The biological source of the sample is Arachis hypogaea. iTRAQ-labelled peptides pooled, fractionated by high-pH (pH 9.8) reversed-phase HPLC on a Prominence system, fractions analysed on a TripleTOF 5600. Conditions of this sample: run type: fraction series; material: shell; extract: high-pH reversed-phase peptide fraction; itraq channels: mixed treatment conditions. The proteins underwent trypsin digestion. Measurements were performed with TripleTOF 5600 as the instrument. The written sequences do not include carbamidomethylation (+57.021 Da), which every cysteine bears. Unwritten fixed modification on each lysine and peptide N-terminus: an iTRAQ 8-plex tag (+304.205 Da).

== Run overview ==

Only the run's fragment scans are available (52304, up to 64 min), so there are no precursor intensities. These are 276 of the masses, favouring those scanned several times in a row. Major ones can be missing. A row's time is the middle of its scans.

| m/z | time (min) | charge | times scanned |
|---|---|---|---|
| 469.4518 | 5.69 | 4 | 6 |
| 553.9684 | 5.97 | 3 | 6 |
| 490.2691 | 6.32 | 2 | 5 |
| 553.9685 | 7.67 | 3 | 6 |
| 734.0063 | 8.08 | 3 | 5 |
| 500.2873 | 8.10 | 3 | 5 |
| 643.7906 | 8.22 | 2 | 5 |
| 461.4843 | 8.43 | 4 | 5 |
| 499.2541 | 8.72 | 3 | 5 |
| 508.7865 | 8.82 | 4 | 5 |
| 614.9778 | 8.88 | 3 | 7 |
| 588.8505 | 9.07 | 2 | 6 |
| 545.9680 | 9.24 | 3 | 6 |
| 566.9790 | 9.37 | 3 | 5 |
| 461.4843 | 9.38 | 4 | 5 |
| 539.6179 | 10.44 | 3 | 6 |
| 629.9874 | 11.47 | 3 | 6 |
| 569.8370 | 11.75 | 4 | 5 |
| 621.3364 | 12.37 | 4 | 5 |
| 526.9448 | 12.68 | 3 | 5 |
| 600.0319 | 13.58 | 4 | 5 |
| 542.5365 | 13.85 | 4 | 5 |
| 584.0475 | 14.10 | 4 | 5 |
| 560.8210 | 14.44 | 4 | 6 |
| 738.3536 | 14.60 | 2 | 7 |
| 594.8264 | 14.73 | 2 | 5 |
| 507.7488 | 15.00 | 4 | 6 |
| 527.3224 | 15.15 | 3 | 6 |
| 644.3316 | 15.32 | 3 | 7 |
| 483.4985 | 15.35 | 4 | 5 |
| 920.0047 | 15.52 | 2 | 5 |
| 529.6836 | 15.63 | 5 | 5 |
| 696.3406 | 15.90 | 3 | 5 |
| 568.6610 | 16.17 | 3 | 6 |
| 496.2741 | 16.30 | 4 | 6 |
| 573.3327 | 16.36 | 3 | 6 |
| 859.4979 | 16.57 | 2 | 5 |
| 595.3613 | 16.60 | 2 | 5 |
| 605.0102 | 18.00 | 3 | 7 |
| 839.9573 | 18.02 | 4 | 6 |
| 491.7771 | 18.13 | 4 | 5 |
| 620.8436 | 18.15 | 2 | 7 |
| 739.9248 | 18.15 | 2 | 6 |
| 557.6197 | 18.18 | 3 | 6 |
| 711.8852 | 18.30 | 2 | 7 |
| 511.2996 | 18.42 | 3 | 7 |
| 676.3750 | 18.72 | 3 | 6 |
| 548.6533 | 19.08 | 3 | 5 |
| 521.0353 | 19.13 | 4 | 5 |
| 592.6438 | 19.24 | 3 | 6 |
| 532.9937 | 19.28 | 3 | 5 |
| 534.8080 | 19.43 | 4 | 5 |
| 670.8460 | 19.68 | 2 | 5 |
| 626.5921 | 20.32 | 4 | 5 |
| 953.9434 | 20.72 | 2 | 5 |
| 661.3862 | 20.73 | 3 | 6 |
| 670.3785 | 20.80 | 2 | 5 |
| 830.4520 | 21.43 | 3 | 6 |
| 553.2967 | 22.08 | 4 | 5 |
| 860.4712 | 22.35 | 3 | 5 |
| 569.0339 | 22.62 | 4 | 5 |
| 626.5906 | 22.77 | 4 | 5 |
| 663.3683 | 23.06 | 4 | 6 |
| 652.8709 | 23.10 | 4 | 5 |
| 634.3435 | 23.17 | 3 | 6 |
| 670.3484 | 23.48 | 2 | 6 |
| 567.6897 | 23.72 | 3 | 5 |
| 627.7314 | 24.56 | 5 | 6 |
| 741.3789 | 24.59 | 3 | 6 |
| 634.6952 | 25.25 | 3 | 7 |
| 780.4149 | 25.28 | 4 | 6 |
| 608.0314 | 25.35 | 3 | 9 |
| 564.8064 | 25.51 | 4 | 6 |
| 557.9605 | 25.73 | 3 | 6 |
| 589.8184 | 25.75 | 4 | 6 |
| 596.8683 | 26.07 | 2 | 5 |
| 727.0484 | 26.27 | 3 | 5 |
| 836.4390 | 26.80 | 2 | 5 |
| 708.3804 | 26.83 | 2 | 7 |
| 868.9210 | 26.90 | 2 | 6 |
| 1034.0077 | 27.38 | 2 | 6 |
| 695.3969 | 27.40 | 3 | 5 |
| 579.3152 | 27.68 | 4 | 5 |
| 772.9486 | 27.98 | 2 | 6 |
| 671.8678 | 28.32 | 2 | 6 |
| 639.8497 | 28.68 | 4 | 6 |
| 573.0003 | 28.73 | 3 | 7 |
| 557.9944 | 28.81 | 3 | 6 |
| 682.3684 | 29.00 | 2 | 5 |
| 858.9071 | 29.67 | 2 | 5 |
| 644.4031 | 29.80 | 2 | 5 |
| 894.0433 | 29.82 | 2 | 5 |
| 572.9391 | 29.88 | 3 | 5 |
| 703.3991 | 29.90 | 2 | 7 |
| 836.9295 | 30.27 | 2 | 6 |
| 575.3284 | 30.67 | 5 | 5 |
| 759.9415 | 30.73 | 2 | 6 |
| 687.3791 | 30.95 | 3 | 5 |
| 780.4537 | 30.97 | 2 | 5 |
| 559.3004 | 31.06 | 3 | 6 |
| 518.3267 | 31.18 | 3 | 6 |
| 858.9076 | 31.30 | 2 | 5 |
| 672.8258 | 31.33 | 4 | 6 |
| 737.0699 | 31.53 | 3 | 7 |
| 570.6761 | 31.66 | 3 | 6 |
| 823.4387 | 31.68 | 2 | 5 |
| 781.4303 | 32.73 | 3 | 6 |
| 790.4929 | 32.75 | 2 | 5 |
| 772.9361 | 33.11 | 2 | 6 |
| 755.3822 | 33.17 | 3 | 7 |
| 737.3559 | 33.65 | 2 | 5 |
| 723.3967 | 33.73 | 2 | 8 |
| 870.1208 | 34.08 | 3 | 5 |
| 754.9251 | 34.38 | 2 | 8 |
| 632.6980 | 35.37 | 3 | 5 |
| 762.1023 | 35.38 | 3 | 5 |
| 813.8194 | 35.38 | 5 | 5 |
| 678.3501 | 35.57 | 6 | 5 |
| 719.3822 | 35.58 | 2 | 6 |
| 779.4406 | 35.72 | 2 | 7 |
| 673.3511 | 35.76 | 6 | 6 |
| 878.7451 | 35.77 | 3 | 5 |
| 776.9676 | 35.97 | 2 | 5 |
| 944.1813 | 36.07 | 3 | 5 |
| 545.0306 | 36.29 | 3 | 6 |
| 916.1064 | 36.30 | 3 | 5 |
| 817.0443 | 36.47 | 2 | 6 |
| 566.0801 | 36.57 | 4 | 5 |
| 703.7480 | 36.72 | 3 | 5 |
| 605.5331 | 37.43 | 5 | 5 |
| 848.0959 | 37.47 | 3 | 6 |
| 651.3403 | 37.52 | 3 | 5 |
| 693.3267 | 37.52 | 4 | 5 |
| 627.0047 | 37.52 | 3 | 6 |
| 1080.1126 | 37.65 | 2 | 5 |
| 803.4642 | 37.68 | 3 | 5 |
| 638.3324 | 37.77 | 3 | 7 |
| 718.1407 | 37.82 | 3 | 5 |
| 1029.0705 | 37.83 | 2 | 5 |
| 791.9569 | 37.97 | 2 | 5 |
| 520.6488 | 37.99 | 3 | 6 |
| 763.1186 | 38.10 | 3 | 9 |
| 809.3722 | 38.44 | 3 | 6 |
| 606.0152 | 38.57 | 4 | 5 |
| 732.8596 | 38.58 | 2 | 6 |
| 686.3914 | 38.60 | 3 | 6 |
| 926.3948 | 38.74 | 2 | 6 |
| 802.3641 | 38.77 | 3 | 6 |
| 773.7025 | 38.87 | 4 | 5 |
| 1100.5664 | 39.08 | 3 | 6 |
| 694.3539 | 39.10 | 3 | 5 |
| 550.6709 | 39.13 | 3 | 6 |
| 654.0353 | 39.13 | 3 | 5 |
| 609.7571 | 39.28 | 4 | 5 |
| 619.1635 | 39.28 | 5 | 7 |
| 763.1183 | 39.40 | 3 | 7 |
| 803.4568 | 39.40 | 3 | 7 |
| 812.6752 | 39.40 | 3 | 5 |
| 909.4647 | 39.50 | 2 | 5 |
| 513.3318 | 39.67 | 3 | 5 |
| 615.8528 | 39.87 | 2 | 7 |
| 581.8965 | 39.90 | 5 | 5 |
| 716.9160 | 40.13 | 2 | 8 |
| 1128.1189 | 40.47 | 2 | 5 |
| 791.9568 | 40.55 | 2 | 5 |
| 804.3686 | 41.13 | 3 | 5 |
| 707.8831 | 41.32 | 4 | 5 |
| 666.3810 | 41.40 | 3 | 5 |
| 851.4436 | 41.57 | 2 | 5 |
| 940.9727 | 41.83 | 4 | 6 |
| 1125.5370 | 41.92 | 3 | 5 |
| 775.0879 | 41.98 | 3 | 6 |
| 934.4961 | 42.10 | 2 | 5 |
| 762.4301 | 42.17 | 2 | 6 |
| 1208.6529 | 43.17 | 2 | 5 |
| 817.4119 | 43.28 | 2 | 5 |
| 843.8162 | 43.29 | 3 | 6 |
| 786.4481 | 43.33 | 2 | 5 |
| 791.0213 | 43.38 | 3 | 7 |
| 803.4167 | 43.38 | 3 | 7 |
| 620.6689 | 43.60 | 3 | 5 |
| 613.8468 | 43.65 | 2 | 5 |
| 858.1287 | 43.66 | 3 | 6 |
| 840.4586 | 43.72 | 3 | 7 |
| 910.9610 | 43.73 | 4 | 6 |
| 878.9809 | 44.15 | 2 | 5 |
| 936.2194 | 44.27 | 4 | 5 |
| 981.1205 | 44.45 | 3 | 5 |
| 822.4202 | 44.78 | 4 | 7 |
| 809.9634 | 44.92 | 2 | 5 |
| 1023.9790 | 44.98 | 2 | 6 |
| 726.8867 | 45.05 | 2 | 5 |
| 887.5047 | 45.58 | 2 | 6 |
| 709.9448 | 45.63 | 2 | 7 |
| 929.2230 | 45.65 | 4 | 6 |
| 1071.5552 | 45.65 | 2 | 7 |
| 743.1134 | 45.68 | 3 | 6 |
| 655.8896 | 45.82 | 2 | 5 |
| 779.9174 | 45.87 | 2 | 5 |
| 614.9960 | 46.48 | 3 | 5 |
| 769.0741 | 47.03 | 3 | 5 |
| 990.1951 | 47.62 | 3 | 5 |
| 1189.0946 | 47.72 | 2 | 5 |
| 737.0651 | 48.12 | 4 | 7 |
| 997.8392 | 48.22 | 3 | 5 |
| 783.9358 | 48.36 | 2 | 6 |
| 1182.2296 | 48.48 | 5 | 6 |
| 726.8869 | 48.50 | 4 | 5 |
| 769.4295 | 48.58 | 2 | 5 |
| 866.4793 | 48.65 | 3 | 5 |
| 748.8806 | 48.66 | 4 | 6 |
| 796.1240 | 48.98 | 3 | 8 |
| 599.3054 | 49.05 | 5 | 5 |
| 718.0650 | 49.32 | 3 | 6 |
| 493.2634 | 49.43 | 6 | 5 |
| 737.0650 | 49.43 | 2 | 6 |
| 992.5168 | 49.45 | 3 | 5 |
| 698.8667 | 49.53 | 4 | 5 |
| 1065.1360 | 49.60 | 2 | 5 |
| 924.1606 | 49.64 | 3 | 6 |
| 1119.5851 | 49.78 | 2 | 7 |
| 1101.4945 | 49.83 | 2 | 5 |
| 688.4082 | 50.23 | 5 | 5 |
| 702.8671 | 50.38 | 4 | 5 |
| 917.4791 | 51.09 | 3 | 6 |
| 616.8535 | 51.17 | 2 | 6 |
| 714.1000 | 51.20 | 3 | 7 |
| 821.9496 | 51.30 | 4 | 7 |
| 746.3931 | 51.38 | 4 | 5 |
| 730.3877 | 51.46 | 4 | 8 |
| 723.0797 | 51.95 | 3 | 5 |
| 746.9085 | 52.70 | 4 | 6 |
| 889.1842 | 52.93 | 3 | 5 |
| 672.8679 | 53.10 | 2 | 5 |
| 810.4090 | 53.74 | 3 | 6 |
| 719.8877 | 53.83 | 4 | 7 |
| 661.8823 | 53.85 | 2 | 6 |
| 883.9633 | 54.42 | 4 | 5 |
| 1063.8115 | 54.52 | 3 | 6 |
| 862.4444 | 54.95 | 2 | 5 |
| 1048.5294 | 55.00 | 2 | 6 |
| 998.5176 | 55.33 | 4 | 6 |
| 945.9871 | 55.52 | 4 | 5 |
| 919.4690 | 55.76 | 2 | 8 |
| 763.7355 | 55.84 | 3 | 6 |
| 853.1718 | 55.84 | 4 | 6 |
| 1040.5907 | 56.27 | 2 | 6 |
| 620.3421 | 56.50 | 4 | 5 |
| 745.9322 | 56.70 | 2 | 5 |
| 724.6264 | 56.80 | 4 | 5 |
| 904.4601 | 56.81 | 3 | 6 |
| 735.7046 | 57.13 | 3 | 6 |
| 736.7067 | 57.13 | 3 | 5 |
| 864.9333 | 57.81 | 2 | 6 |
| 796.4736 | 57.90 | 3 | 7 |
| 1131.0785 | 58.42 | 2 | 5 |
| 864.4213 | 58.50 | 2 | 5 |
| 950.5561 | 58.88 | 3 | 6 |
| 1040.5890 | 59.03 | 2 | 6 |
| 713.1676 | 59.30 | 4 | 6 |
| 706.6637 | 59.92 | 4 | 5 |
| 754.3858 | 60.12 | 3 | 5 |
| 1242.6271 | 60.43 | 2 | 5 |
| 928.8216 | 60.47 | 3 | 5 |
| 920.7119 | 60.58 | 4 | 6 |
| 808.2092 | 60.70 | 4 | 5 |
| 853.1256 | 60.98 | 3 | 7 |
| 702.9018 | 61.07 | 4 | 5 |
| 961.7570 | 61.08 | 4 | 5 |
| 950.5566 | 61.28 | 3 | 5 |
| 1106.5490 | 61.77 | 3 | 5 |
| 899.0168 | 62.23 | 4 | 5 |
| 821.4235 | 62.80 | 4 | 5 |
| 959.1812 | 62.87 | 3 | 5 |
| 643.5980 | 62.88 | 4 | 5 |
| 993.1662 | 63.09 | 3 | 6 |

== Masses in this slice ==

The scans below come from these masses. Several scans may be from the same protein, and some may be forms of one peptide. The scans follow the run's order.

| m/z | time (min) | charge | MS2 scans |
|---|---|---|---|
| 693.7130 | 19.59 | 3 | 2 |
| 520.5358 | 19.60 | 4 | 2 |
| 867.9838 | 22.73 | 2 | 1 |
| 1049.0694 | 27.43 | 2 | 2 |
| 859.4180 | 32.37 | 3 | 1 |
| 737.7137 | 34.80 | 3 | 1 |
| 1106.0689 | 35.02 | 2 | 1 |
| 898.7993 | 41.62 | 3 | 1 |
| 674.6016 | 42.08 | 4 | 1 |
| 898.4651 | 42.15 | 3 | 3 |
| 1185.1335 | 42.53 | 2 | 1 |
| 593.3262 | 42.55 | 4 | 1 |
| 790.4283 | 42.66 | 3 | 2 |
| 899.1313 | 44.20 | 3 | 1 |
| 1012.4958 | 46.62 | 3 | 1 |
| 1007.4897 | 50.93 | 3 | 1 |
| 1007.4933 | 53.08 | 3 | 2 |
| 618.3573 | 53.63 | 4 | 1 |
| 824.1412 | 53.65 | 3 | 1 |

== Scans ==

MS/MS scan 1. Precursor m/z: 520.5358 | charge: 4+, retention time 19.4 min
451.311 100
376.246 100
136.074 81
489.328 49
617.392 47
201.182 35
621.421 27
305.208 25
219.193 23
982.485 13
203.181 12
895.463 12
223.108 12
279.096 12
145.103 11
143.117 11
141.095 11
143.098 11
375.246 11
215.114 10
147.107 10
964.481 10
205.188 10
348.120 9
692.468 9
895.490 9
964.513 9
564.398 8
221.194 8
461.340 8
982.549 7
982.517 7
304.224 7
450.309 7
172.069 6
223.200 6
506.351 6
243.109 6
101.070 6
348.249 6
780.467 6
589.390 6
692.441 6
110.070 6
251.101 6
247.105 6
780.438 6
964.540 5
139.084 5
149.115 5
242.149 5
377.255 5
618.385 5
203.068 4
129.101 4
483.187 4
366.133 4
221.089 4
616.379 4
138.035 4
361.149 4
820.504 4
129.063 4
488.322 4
Best hit: ALQYDSYGGGAAGLK
Confidence: high, 99%
Protein: Enoyl reductase (ER) domain-containing protein (Ahy_B03g067317, A0A445A6F4)
Annotation:
ion	m/z
immonium Q	101.070
immonium Y	136.074
internal-GGG	172.069
internal-DS	203.068
internal-YG	221.089
internal-SY-CO	223.108
internal-LQ	242.149
internal-GGGA	243.109
internal-SY	251.101
internal-YD	279.096
a1	348.249
b1	376.246
y1	451.311
a2	461.340
b2	489.328
y2	564.398
a3	589.390
b3	617.392
y3	621.421
y4	692.468
b4	780.467
y6	820.504
b5	895.490
b6-H2O	964.513
b6	982.517

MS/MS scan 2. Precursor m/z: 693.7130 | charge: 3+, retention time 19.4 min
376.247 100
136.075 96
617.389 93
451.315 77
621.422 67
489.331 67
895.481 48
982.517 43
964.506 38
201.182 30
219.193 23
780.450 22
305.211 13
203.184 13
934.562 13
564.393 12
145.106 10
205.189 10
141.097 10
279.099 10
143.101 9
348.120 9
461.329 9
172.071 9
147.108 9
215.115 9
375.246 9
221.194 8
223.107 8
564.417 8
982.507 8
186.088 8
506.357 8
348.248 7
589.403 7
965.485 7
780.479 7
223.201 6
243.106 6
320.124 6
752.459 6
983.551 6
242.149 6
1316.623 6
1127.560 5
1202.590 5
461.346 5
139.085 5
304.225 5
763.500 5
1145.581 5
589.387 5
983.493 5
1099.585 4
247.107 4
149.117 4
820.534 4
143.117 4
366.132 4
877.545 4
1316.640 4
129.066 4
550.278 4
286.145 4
The same neutral mass as scan 1, at another charge and at about the same time. Recurring here: that scan's b2, b3, b4, b5, b6, y1, y2 and y3.
Best hit: ALQYDSYGGGAAGLK
Confidence: high, 99%
Protein: Enoyl reductase (ER) domain-containing protein (Ahy_B03g067317, A0A445A6F4)
Annotation:
ion	m/z
internal-GA	129.066
immonium Y	136.075
internal-GGG	172.071
internal-GGA	186.088
internal-LQ	242.149
internal-GGGA	243.106
internal-YD	279.099
whole tag	305.211
a1	348.248
b1	376.247
y1	451.315
a2	461.346
b2	489.331
y2	564.393
a3	589.403
b3	617.389
y3	621.422
a4	752.459
y5	763.500
b4	780.450
y6	820.534
y7	877.545
b5	895.481
y8	934.562
b6-H2O	964.506
b6-NH3	965.485
b6	982.517
b7-H2O	1127.560
b7	1145.581
b8	1202.590
b10	1316.640

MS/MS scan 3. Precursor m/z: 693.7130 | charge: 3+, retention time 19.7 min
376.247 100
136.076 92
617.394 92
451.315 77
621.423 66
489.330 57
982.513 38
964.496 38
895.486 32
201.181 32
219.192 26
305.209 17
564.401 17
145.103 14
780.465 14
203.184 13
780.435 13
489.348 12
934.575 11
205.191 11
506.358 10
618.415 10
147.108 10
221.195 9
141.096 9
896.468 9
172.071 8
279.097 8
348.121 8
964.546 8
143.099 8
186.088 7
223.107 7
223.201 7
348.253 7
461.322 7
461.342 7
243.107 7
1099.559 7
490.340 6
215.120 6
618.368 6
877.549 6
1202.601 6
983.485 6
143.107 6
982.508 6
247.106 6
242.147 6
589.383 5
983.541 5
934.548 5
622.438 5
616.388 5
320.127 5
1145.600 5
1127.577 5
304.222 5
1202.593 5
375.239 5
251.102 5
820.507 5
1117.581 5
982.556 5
The same precursor as scan 2 and at about the same time. The peaks in common include that scan's b6, b7, b8, y1, y2, y3, y7 and y8.
Best hit: ALQYDSYGGGAAGLK
Confidence: high, 99%
Protein: Enoyl reductase (ER) domain-containing protein (Ahy_B03g067317, A0A445A6F4)
Annotation:
ion	m/z
immonium Y	136.076
internal-GGG	172.071
internal-GGA	186.088
internal-SY-CO	223.107
internal-GGGA	243.107
internal-SY	251.102
internal-YD	279.097
a1	348.253
b1	376.247
y1	451.315
a2	461.342
b2	489.330
y2	564.401
b3	617.394
y3	621.423
b4	780.465
y6	820.507
y7	877.549
b5	895.486
y8	934.575
b6-H2O	964.496
b6	982.513
a7	1117.581
b7-H2O	1127.577
b7	1145.600
b8	1202.601

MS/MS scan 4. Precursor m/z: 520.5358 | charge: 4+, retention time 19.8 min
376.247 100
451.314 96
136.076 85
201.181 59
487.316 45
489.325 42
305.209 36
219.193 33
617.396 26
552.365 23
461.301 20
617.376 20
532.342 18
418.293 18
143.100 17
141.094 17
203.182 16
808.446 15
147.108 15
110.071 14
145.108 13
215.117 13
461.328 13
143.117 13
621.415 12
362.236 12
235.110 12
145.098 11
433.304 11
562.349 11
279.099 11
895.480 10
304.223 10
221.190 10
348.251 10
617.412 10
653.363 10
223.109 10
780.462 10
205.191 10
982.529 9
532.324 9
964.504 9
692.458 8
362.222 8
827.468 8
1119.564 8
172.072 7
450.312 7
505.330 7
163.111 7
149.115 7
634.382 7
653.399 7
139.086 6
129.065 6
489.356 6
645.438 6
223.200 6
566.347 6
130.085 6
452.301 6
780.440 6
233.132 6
The same precursor as scan 1 and at about the same time. Recurring here: scan 1's b2, b3, b4, b5, b6, y1, y3 and y4.
Best hit: ALQYDSYGGGAAGLK
Confidence: high, 99%
Protein: Enoyl reductase (ER) domain-containing protein (Ahy_B03g067317, A0A445A6F4)
Annotation:
ion	m/z
immonium Y	136.076
internal-GGG	172.072
whole tag	305.209
a1	348.251
b1	376.247
y1-H2O	433.304
y1	451.314
b2	489.325
b3	617.396
y3	621.415
y4	692.458
b4	780.462
b5	895.480
b6-H2O	964.504
b6	982.529

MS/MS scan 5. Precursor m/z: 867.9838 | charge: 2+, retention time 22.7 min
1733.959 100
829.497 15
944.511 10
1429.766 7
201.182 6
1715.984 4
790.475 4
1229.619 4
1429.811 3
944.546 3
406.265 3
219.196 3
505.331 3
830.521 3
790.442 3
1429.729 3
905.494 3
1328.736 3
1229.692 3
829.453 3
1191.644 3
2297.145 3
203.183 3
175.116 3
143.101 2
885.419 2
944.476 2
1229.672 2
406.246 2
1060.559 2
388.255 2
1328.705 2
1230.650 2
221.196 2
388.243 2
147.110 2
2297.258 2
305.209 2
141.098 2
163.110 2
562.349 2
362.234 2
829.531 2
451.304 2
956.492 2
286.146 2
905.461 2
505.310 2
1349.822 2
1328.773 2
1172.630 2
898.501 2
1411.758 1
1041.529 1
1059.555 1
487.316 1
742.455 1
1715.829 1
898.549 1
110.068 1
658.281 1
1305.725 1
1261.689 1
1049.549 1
Best hit: TVGLDN[Deamidated]SGLVGLQR with an M+1 precursor
Confidence: medium, 70%
Protein: t-SNARE coiled-coil homology domain-containing protein (Ahy_A01g004673, A0A445EWR8), if the peptide is right
Annotation:
ion	m/z
y1	175.116
y2-NH3	286.146
y8-H2O(2+)	406.246
b1	406.265
b2-H2O	487.316
b2	505.331
b3	562.349
y7	742.455
b5	790.475
y8	829.497
b6	905.494
y9	944.511
y10-H2O	1041.529
b8	1049.549
y10	1059.555
y10+i	1060.559
y11	1172.630
y12	1229.672
b10	1261.689
y13	1328.705

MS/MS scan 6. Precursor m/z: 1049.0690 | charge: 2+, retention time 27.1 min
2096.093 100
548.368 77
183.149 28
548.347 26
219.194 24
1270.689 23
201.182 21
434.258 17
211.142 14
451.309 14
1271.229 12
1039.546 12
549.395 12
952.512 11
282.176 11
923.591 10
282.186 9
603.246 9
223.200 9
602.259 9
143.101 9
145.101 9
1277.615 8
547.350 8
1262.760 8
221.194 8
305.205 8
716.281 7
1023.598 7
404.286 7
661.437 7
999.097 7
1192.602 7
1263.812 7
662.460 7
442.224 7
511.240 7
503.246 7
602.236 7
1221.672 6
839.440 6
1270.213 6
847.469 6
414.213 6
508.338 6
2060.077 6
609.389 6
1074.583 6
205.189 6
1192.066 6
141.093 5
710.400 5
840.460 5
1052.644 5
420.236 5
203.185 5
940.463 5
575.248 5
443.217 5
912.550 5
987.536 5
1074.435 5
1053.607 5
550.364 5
Best hit: ELYEIASTNYTGK
Confidence: fairly high, 90%
Protein: GST C-terminal domain-containing protein (Ahy_B04g070758, A0A444ZJ26)
Annotation:
ion	m/z
b1	434.258
y1	451.309
y2	508.338
b2	547.350
y3	609.389
b3	710.400
b4	839.440
b5	952.512
y6	987.536
y7	1074.583

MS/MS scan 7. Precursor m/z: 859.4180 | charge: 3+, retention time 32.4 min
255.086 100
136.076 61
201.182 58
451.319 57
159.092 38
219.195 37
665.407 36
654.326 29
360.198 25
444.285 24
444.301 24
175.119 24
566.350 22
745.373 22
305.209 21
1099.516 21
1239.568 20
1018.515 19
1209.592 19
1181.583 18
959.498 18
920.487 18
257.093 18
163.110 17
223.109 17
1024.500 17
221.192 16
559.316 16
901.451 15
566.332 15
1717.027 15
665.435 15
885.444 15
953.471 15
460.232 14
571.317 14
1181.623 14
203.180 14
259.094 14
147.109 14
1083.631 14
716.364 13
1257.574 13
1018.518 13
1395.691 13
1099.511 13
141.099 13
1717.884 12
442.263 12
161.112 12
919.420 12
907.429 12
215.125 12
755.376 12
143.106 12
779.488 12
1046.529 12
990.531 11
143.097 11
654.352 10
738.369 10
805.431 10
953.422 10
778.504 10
Best hit: HEFSNVYWYSVDADN[Deamidated]GVIR
Confidence: high, 98%
Protein: ER membrane protein complex subunit 1 (Ahy_A10g048168, A0A445B4I2)
Annotation:
ion	m/z
immonium Y	136.076
immonium W	159.092
y1	175.119
whole tag	305.209
b1	442.263
y4	444.285
b5(2+)	460.232
y5	559.316
b2	571.317
y7	745.373
b5-H2O	901.451
b12-H2O(2+)	907.429
a6	990.531
b6	1018.518
y10	1046.529
b7	1181.583
y11	1209.592

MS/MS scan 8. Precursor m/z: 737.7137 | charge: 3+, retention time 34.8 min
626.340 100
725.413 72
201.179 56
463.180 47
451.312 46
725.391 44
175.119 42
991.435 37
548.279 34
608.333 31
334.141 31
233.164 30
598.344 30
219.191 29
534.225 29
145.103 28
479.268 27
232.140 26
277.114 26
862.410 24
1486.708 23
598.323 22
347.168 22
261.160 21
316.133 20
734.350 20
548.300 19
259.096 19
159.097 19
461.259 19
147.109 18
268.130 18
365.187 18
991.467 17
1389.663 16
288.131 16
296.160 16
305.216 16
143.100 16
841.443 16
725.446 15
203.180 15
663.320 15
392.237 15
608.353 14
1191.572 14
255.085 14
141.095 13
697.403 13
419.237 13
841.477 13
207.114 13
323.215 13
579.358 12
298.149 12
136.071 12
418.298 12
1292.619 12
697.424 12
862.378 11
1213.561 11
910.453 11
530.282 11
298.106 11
Best hit: SSFVPPTSIEQADEMIR
Confidence: high, 99%
Protein: Cell division cycle 5-like protein (Ahy_A02g007677, A0A445EDG4)
Annotation:
ion	m/z
y1	175.119
internal-PPT	296.160
y3	419.237
b2-H2O	461.259
b2	479.268
y4-H2O	530.282
y4	548.279
a3	598.344
b3-H2O	608.333
b3	626.340
y5	663.320
b4	725.413
y6	734.350
y7	862.410
y16(2+)	910.453
y8	991.467
y10	1191.572
y11	1292.619
y12	1389.663
y13	1486.708

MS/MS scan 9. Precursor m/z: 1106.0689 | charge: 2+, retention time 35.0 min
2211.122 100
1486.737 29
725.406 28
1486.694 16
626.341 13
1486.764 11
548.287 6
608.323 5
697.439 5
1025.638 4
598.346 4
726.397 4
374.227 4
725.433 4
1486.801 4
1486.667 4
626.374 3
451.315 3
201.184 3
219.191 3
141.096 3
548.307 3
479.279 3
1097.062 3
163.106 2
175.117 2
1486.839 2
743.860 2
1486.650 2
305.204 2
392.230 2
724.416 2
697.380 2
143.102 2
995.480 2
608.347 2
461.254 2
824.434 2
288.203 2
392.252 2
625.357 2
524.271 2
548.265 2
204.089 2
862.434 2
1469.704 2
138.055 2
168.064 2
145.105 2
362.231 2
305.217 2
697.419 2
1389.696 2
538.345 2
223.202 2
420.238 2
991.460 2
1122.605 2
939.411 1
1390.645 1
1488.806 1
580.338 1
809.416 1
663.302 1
Same neutral mass as scan 8, in a different charge state and at about the same time. Recurring here: scan 8's b2, b3, b4, y1, y4, y8 and y13.
Best hit: SSFVPPTSIEQADEMIR
Confidence: high, 99%
Protein: Cell division cycle 5-like protein (Ahy_A02g007677, A0A445EDG4)
Annotation:
ion	m/z
y1	175.117
y2	288.203
b1	392.252
b2	479.279
y4	548.287
a3	598.346
b3-H2O	608.323
b3	626.341
y5	663.302
a4	697.419
b4	725.406
y13(2+)	743.860
y8	991.460
precursor-H2O(2+)	1097.062
y13-NH3	1469.704
y13	1486.737
precursor	2211.122

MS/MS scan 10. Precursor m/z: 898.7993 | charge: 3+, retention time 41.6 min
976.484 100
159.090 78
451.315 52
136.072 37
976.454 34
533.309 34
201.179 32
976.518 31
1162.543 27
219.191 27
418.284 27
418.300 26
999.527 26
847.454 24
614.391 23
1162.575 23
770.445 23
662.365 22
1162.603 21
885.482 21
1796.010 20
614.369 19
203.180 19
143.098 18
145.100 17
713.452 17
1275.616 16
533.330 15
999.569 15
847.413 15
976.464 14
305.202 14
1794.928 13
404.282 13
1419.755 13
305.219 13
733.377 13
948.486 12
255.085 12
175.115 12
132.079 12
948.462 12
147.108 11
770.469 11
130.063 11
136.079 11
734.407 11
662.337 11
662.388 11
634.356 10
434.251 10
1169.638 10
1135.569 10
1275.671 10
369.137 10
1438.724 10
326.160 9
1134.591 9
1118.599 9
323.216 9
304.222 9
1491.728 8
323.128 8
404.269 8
Best hit: IDEANEWIYSGINN[Deamidated]GVYK
Confidence: fairly high, 85%
Lower-ranked matches: IDEANEWIYSGIN[Deamidated]NGVYK - very low, 10%
Same sequence; the site is what is uncertain.
Protein: GST C-terminal domain-containing protein (Ahy_B04g070758, A0A444ZJ26)
Annotation for the first candidate:
ion	m/z
immonium W	159.090
b1	418.300
y1	451.315
b2	533.330
y2	614.391
b3	662.365
y3	713.452
y4	770.469
b5	847.454
y5	885.482
b6	976.484
y6	999.527
b7	1162.575
y8	1169.638
b8	1275.671
y10	1419.755
b9	1438.724

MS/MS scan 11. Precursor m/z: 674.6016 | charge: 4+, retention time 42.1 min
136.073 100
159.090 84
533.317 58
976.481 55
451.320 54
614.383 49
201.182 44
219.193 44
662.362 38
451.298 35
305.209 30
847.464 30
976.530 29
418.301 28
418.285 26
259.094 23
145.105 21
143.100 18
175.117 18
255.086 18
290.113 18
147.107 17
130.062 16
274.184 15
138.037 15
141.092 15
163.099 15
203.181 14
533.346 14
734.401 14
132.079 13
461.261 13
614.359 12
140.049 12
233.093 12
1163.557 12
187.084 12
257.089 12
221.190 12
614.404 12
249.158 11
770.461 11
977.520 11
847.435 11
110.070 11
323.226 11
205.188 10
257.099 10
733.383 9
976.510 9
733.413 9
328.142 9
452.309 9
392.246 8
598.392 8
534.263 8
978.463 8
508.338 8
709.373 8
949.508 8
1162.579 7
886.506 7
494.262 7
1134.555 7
Best hit: IDEANEWIYSGINN[Deamidated]GVYK with an M+1 precursor
Confidence: medium, 65%
Lower-ranked matches: IDEANEWIYSGIN[Deamidated]NGVYK with an M+1 precursor - very low, 15%; IDEANEWIYSGINNGVYK with an M+2 precursor - very low, 5%
Either deamidation, or the instrument picked a heavier isotope.
Protein: GST C-terminal domain-containing protein (Ahy_B04g070758, A0A444ZJ26)
Annotation for the first candidate:
ion	m/z
immonium Y	136.073
immonium W	159.090
whole tag	305.209
b1	418.301
y1	451.320
b2	533.317
y2	614.383
b3	662.362
b4	733.413
y4	770.461
b5	847.435
b6	976.481
b7	1162.579

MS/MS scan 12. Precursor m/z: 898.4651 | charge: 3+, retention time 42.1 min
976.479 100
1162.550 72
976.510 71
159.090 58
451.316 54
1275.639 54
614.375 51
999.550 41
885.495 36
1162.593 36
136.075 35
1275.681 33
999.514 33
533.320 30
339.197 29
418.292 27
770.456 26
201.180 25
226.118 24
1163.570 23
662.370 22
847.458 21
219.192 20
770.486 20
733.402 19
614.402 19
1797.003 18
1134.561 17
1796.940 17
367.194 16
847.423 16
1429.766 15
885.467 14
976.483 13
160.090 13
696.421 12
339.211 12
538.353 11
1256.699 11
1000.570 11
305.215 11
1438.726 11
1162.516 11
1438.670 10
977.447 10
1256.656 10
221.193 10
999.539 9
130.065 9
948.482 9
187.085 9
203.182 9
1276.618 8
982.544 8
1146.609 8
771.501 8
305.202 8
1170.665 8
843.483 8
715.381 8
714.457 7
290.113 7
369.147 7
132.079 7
Against scan 10, this peptide measures about 1.00 Da lighter. Recurring here: that scan's b2, b3, b5, b6, b7, b9, y1 and y4.
Best hit: IDEANEWIYSGINNGVYK
Confidence: high, 99%
Protein: GST C-terminal domain-containing protein (Ahy_B04g070758, A0A444ZJ26)
Annotation:
ion	m/z
immonium Y	136.075
immonium W	159.090
b1	418.292
y1	451.316
b2	533.320
y2	614.375
b3	662.370
y3-NH3	696.421
b4-H2O	715.381
b4	733.402
y4	770.486
b5	847.458
b6	976.483
a7	1134.561
b7	1162.550
b8	1275.639
b9	1438.726

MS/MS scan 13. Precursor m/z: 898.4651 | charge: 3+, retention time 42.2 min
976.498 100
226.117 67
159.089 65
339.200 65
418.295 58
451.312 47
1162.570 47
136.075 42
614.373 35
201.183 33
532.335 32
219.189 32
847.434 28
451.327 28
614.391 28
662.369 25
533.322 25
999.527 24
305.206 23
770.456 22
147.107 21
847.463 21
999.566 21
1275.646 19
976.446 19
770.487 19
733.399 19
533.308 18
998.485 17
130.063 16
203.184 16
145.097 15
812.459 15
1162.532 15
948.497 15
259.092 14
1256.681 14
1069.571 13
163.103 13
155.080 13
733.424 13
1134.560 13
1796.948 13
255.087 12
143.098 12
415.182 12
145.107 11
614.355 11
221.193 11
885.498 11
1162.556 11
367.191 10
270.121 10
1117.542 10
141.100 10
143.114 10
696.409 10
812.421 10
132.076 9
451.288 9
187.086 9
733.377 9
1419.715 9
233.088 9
The same precursor as scan 12 and at about the same time. The peaks in common include scan 12's b2, b3, b4, b6, b7, b8, y1 and y2.
Best hit: IDEANEWIYSGINNGVYK
Confidence: high, 99%
Protein: GST C-terminal domain-containing protein (Ahy_B04g070758, A0A444ZJ26)
Annotation:
ion	m/z
immonium Y	136.075
immonium W	159.089
b1	418.295
y1	451.312
b2	533.322
y2	614.373
b3	662.369
b4	733.399
y4	770.456
b5	847.434
b6	976.498
b7	1162.570
b8	1275.646

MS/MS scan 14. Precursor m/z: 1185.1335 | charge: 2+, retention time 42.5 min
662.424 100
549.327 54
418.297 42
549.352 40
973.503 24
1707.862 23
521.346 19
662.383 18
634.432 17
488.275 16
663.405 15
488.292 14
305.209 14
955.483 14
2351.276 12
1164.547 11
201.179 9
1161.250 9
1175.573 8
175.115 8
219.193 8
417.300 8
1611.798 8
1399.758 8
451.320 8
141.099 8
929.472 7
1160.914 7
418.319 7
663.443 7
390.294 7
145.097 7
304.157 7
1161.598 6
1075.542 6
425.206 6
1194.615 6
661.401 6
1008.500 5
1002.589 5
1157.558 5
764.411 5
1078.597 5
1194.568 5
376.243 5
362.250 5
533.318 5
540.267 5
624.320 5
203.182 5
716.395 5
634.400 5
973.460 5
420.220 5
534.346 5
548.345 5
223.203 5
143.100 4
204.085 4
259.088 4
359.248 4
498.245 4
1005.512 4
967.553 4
Best hit: LMLPPPQISDQELDEIAR
Confidence: fairly high, 90%
Protein: Cell division cycle 5-like protein (Ahy_A02g007677, A0A445EDG4)
Annotation:
ion	m/z
b1	418.297
y4	488.275
a2	521.346
b2	549.327
a3	634.432
b3	662.424
y6	716.395
y8-H2O	955.483
y8	973.503
y10-H2O	1157.558
y10	1175.573
y15	1707.862

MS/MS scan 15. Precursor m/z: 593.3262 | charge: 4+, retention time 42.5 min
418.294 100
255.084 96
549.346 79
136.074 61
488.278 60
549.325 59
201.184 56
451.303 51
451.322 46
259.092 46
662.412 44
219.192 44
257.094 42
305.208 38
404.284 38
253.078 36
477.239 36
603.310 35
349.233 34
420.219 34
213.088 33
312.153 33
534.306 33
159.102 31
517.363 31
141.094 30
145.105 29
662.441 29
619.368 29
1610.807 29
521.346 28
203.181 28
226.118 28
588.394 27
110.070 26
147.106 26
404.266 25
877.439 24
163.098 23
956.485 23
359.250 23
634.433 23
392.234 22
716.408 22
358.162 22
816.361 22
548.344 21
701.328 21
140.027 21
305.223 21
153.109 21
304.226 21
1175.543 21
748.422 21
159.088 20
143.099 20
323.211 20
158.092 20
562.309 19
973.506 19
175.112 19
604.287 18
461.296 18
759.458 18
Best hit: LMLPPPQISDQELDEIAR with an M+1 precursor
Confidence: fairly high, 85%
Protein: Cell division cycle 5-like protein (Ahy_A02g007677, A0A445EDG4)
Annotation:
ion	m/z
y1-NH3	158.092
internal-ELD	358.162
b1	418.294
y4	488.278
a2	521.346
b2	549.346
y5	603.310
a3	634.433
b3	662.412
y8-NH3	956.485
y8	973.506
y10	1175.543
y14	1610.807

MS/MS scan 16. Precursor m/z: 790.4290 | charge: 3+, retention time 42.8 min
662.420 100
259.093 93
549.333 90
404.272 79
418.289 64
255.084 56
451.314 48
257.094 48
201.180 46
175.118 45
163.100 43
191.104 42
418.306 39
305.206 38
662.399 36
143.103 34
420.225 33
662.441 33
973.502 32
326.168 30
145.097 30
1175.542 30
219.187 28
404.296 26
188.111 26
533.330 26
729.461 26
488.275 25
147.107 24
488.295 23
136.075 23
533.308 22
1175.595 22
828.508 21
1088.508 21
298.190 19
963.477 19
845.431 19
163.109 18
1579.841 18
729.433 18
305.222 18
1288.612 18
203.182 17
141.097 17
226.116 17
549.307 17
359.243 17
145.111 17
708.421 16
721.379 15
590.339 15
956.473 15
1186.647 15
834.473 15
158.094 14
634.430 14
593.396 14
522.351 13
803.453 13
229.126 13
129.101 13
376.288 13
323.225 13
The same neutral mass as scan 14, in a different charge state and at about the same time. The peaks in common include that scan's b1, b2, b3, y4 and y8.
Best hit: LMLPPPQISDQELDEIAR
Confidence: high, 99%
Protein: Cell division cycle 5-like protein (Ahy_A02g007677, A0A445EDG4)
Annotation:
ion	m/z
y1-NH3	158.094
y1	175.118
y2-NH3	229.126
y3	359.243
b1	418.289
internal-PPPQ	420.225
y4	488.275
internal-PPPQI	533.308
b2	549.333
a3	634.430
b3	662.420
y7	845.431
y8-NH3	956.473
y8	973.502
y9	1088.508
y10	1175.542
y11	1288.612

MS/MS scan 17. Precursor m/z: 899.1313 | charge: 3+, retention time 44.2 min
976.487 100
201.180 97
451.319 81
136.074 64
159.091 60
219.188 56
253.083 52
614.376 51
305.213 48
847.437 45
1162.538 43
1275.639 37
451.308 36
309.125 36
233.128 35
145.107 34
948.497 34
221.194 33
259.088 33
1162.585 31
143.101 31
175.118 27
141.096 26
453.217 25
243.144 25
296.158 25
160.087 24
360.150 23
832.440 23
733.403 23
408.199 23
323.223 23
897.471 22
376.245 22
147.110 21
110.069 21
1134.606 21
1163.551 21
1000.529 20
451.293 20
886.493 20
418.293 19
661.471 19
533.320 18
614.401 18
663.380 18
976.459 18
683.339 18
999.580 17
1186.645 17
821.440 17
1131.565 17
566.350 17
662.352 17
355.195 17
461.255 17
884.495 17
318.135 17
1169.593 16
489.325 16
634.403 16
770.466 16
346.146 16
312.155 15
Best hit: IDEANEWIYSGINN[Deamidated]GVYK with an M+1 precursor
Confidence: very low, 30%
Lower-ranked matches: IDEANEWIYSGIN[Deamidated]NGVYK with an M+1 precursor - very low, 30%; IDEANEWIYSGIN[Deamidated]N[Deamidated]GVYK - very low, 25%
Either deamidation, or the instrument picked a heavier isotope.
Protein: GST C-terminal domain-containing protein (Ahy_B04g070758, A0A444ZJ26)
Annotation for the first candidate:
ion	m/z
immonium Y	136.074
immonium W	159.091
whole tag	305.213
b1	418.293
y1	451.319
b2	533.320
y2	614.376
b3	662.352
b4	733.403
y4	770.466
b5	847.437
b6	976.487
b7	1162.585
b8	1275.639

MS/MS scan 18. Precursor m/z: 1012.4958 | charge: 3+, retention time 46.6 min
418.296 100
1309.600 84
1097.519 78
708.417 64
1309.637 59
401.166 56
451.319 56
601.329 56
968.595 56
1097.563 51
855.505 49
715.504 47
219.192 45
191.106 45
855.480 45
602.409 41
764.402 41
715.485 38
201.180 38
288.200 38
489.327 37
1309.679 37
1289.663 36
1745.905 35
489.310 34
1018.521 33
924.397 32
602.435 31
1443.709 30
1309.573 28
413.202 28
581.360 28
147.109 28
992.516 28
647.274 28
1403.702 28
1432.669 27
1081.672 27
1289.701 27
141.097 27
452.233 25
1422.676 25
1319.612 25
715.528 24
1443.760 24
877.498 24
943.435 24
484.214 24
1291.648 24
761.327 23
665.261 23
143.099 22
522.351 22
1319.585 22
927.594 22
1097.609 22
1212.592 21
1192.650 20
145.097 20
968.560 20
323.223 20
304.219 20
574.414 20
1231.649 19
Best hit: M[Oxidation]FNTEFNDIAENPSLDLYPTDLR
Confidence: fairly high, 90%
Protein: GST C-terminal domain-containing protein (Ahy_B04g070758, A0A444ZJ26)
Annotation:
ion	m/z
y2	288.200
y5	601.329
y6	764.402
b5	943.435
y8	992.516
y11	1289.663
b8	1319.585
y12	1403.702
b9	1432.669

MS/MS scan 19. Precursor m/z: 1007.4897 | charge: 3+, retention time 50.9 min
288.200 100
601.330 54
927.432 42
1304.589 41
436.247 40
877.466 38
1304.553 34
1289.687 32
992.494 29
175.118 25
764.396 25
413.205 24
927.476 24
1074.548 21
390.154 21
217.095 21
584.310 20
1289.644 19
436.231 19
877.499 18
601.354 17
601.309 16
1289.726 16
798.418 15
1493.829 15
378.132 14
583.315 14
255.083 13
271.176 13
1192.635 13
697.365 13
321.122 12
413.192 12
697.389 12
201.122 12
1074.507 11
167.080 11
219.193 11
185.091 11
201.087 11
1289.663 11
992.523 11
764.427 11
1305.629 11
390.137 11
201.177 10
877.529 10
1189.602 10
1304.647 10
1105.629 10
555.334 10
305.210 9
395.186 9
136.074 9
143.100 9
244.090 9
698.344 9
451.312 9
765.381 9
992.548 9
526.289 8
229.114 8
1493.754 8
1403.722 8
Against scan 18, the neutral mass is about 15.02 Da lighter. Shared peaks include scan 18's y2, y5, y6, y8, y11 and y12. Moved by the same mass: scan 18's b8 to 1304.589.
Best hit: MFNTEFN[Deamidated]DIAENPSLDLYPTDLR
Confidence: medium, 75%
Lower-ranked matches: MFNTEFNDIAENPSLDLYPTDLR with an M+1 precursor - very low, 20%
Either deamidation, or the instrument picked a heavier isotope.
Protein: GST C-terminal domain-containing protein (Ahy_B04g070758, A0A444ZJ26)
Annotation for the first candidate:
ion	m/z
immonium Y	136.074
internal-PS-H2O	167.080
y1	175.118
internal-PS	185.091
internal-AE	201.087
internal-SL	201.122
internal-EN	244.090
y2-NH3	271.176
y2	288.200
whole tag	305.210
b1	436.247
a2	555.334
b2	583.315
y5-NH3	584.310
y5	601.330
b3	697.365
y6	764.396
b4	798.418
y7	877.466
y8	992.494
b6	1074.507
y10	1192.635
y11	1289.663
b8	1304.589
y12	1403.722

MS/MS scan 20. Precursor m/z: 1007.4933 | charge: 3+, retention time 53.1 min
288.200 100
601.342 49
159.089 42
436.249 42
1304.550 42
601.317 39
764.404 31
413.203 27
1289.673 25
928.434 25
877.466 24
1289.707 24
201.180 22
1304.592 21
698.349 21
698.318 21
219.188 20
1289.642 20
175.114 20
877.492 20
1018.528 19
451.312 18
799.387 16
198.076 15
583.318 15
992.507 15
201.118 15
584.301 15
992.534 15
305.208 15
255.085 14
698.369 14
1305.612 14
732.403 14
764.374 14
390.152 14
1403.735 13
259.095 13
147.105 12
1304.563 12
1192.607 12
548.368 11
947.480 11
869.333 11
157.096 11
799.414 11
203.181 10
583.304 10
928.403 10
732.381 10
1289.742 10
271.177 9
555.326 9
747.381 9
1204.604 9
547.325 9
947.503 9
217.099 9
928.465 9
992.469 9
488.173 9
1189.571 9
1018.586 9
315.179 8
Relative to scan 18, the neutral mass is about 15.01 Da lighter. Shared peaks include that scan's y2, y5, y6, y8 and y11. Moved by the same mass: scan 18's b5 to 928.434, b8 to 1304.563.
Best hit: MFN[Deamidated]TEFNDIAENPSLDLYPTDLR
Confidence: high, 98%
Protein: GST C-terminal domain-containing protein (Ahy_B04g070758, A0A444ZJ26)
Annotation:
ion	m/z
y2-NH3	271.177
y2	288.200
whole tag	305.208
internal-PSLD	413.203
b1	436.249
a2	555.326
b2	583.318
y5-NH3	584.301
y5	601.342
b3	698.349
y6-NH3	747.381
y6	764.404
b4	799.387
y7	877.466
b5	928.434
y8	992.507
b7	1189.571
y10	1192.607
y11	1289.673
b8	1304.563
y12	1403.735

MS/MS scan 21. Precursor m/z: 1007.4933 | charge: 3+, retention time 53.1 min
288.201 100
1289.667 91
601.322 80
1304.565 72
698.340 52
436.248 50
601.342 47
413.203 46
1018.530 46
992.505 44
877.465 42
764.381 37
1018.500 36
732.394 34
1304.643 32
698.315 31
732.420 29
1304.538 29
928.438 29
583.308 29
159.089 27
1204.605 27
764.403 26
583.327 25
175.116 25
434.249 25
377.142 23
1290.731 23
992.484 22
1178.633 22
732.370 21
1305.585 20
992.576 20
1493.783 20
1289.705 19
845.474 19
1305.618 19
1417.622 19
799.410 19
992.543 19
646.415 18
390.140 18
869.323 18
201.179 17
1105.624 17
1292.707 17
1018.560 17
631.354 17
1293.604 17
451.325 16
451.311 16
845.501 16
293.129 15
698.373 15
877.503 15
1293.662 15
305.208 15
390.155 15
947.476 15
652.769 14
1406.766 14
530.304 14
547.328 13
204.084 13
Same precursor as scan 20 and at about the same time. The peaks in common include that scan's b3, b5, b8, y2, y6, y7, y8 and y11.
Best hit: MFN[Deamidated]TEFNDIAENPSLDLYPTDLR
Confidence: high, 98%
Protein: GST C-terminal domain-containing protein (Ahy_B04g070758, A0A444ZJ26)
Annotation:
ion	m/z
y1	175.116
y2	288.201
whole tag	305.208
internal-FND	377.142
internal-PSLD	413.203
b1	436.248
b2	583.327
y5	601.322
b3	698.340
y6	764.403
b4	799.410
y7	877.465
b5	928.438
y8	992.505
y11	1289.667
b8	1304.565
b9	1417.622

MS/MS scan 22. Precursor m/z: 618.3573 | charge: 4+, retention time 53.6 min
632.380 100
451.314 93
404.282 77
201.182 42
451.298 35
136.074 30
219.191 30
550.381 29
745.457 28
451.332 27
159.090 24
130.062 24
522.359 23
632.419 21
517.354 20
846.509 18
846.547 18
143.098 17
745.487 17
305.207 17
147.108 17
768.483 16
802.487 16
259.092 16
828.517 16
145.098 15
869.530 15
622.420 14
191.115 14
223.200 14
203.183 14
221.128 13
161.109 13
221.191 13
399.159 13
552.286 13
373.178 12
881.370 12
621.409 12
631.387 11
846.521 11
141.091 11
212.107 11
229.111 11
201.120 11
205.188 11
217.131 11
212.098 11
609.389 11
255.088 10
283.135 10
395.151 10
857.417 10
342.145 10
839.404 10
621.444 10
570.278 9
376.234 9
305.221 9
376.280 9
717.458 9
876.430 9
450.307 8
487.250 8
Best hit: VIDLTPNASSLWTFAVK
Confidence: high, 99%
Protein: Enoyl reductase (ER) domain-containing protein (Ahy_B03g067317, A0A445A6F4)
Annotation:
ion	m/z
immonium W	159.090
internal-PNA	283.135
whole tag	305.207
y4-NH3(2+)	376.234
a1	376.280
b1	404.282
y1	451.314
b2	517.354
y2	550.381
y3	621.409
b3	632.380
b4	745.487
y4	768.483
b5-H2O	828.517
b5	846.521
y5	869.530

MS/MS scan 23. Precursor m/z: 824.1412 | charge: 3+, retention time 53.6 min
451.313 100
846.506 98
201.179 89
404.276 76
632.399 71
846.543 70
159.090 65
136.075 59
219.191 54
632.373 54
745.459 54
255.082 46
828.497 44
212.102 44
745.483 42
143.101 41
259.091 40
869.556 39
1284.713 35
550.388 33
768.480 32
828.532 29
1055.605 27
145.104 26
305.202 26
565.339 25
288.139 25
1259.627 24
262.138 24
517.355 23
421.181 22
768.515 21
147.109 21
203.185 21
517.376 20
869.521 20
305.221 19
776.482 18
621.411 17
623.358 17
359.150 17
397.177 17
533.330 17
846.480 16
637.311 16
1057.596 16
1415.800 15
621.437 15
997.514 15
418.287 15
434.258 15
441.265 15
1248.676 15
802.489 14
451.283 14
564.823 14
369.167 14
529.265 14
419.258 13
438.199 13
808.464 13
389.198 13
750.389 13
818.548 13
The same neutral mass as scan 22, at another charge and at about the same time. Shared peaks include scan 22's b1, b2, b4, b5, y1, y2, y3 and y4.
Best hit: VIDLTPNASSLWTFAVK
Confidence: high, 99%
Protein: Enoyl reductase (ER) domain-containing protein (Ahy_B03g067317, A0A445A6F4)
Annotation:
ion	m/z
immonium W	159.090
b1	404.276
y1	451.313
b2	517.355
y2	550.388
y3	621.411
b3	632.399
b4	745.483
y4	768.480
b5-H2O	828.497
b5	846.506
y5	869.556
y6	1055.605
b7	1057.596
b10-H2O	1284.713
b11	1415.800

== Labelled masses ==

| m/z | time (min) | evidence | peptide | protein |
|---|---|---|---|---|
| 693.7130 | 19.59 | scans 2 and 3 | ALQYDSYGGGAAGLK | Enoyl reductase (ER) domain-containing protein (A0A445A6F4) |
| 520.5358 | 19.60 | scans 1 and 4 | ALQYDSYGGGAAGLK | Enoyl reductase (ER) domain-containing protein (A0A445A6F4) |
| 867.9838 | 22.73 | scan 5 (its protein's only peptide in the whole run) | TVGLDN[Deamidated]SGLVGLQR with an M+1 precursor (uncertain) | t-SNARE coiled-coil homology domain-containing protein (A0A445EWR8), if the peptide is right (rests on one peptide) |
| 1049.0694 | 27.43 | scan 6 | ELYEIASTNYTGK | GST C-terminal domain-containing protein (A0A444ZJ26) |
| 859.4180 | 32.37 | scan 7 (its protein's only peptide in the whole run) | HEFSNVYWYSVDADN[Deamidated]GVIR | ER membrane protein complex subunit 1 (A0A445B4I2) (rests on one peptide) |
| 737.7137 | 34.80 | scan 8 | SSFVPPTSIEQADEMIR | Cell division cycle 5-like protein (A0A445EDG4) |
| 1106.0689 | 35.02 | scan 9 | SSFVPPTSIEQADEMIR | Cell division cycle 5-like protein (A0A445EDG4) |
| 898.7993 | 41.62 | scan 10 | IDEANEWIYSGINN[Deamidated]GVYK (site uncertain) | GST C-terminal domain-containing protein (A0A444ZJ26) |
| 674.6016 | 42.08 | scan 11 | IDEANEWIYSGINN[Deamidated]GVYK with an M+1 precursor (uncertain) | GST C-terminal domain-containing protein (A0A444ZJ26) |
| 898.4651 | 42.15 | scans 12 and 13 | IDEANEWIYSGINNGVYK | GST C-terminal domain-containing protein (A0A444ZJ26) |
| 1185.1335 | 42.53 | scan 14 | LMLPPPQISDQELDEIAR | Cell division cycle 5-like protein (A0A445EDG4) |
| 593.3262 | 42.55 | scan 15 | LMLPPPQISDQELDEIAR with an M+1 precursor | Cell division cycle 5-like protein (A0A445EDG4) |
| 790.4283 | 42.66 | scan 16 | LMLPPPQISDQELDEIAR | Cell division cycle 5-like protein (A0A445EDG4) |
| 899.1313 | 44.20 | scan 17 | IDEANEWIYSGINN[Deamidated]GVYK with an M+1 precursor (uncertain) | GST C-terminal domain-containing protein (A0A444ZJ26) |
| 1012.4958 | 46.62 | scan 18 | M[Oxidation]FNTEFNDIAENPSLDLYPTDLR | GST C-terminal domain-containing protein (A0A444ZJ26) |
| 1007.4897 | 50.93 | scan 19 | MFNTEFN[Deamidated]DIAENPSLDLYPTDLR (uncertain) | GST C-terminal domain-containing protein (A0A444ZJ26) |
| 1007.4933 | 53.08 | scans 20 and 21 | MFN[Deamidated]TEFNDIAENPSLDLYPTDLR | GST C-terminal domain-containing protein (A0A444ZJ26) |
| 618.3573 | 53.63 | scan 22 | VIDLTPNASSLWTFAVK | Enoyl reductase (ER) domain-containing protein (A0A445A6F4) |
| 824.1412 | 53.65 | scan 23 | VIDLTPNASSLWTFAVK | Enoyl reductase (ER) domain-containing protein (A0A445A6F4) |

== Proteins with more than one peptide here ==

- Scans 1, 2, 3, 4, 22 and 23: 2 peptides of Enoyl reductase (ER) domain-containing protein (Ahy_B03g067317, A0A445A6F4). These scans cover residues 17-31 and 257-273 of its 339 residues.
- Scans 6, 10, 11, 12, 13, 17, 18, 19, 20 and 21: 3 peptides of GST C-terminal domain-containing protein (Ahy_B04g070758, A0A444ZJ26). These scans cover residues 114-126, 151-173 and 176-193 of its 325 residues.
- Scans 8, 9, 14, 15 and 16: 2 peptides of Cell division cycle 5-like protein (Ahy_A02g007677, A0A445EDG4). These scans cover residues 295-312 and 562-578 of its 989 residues.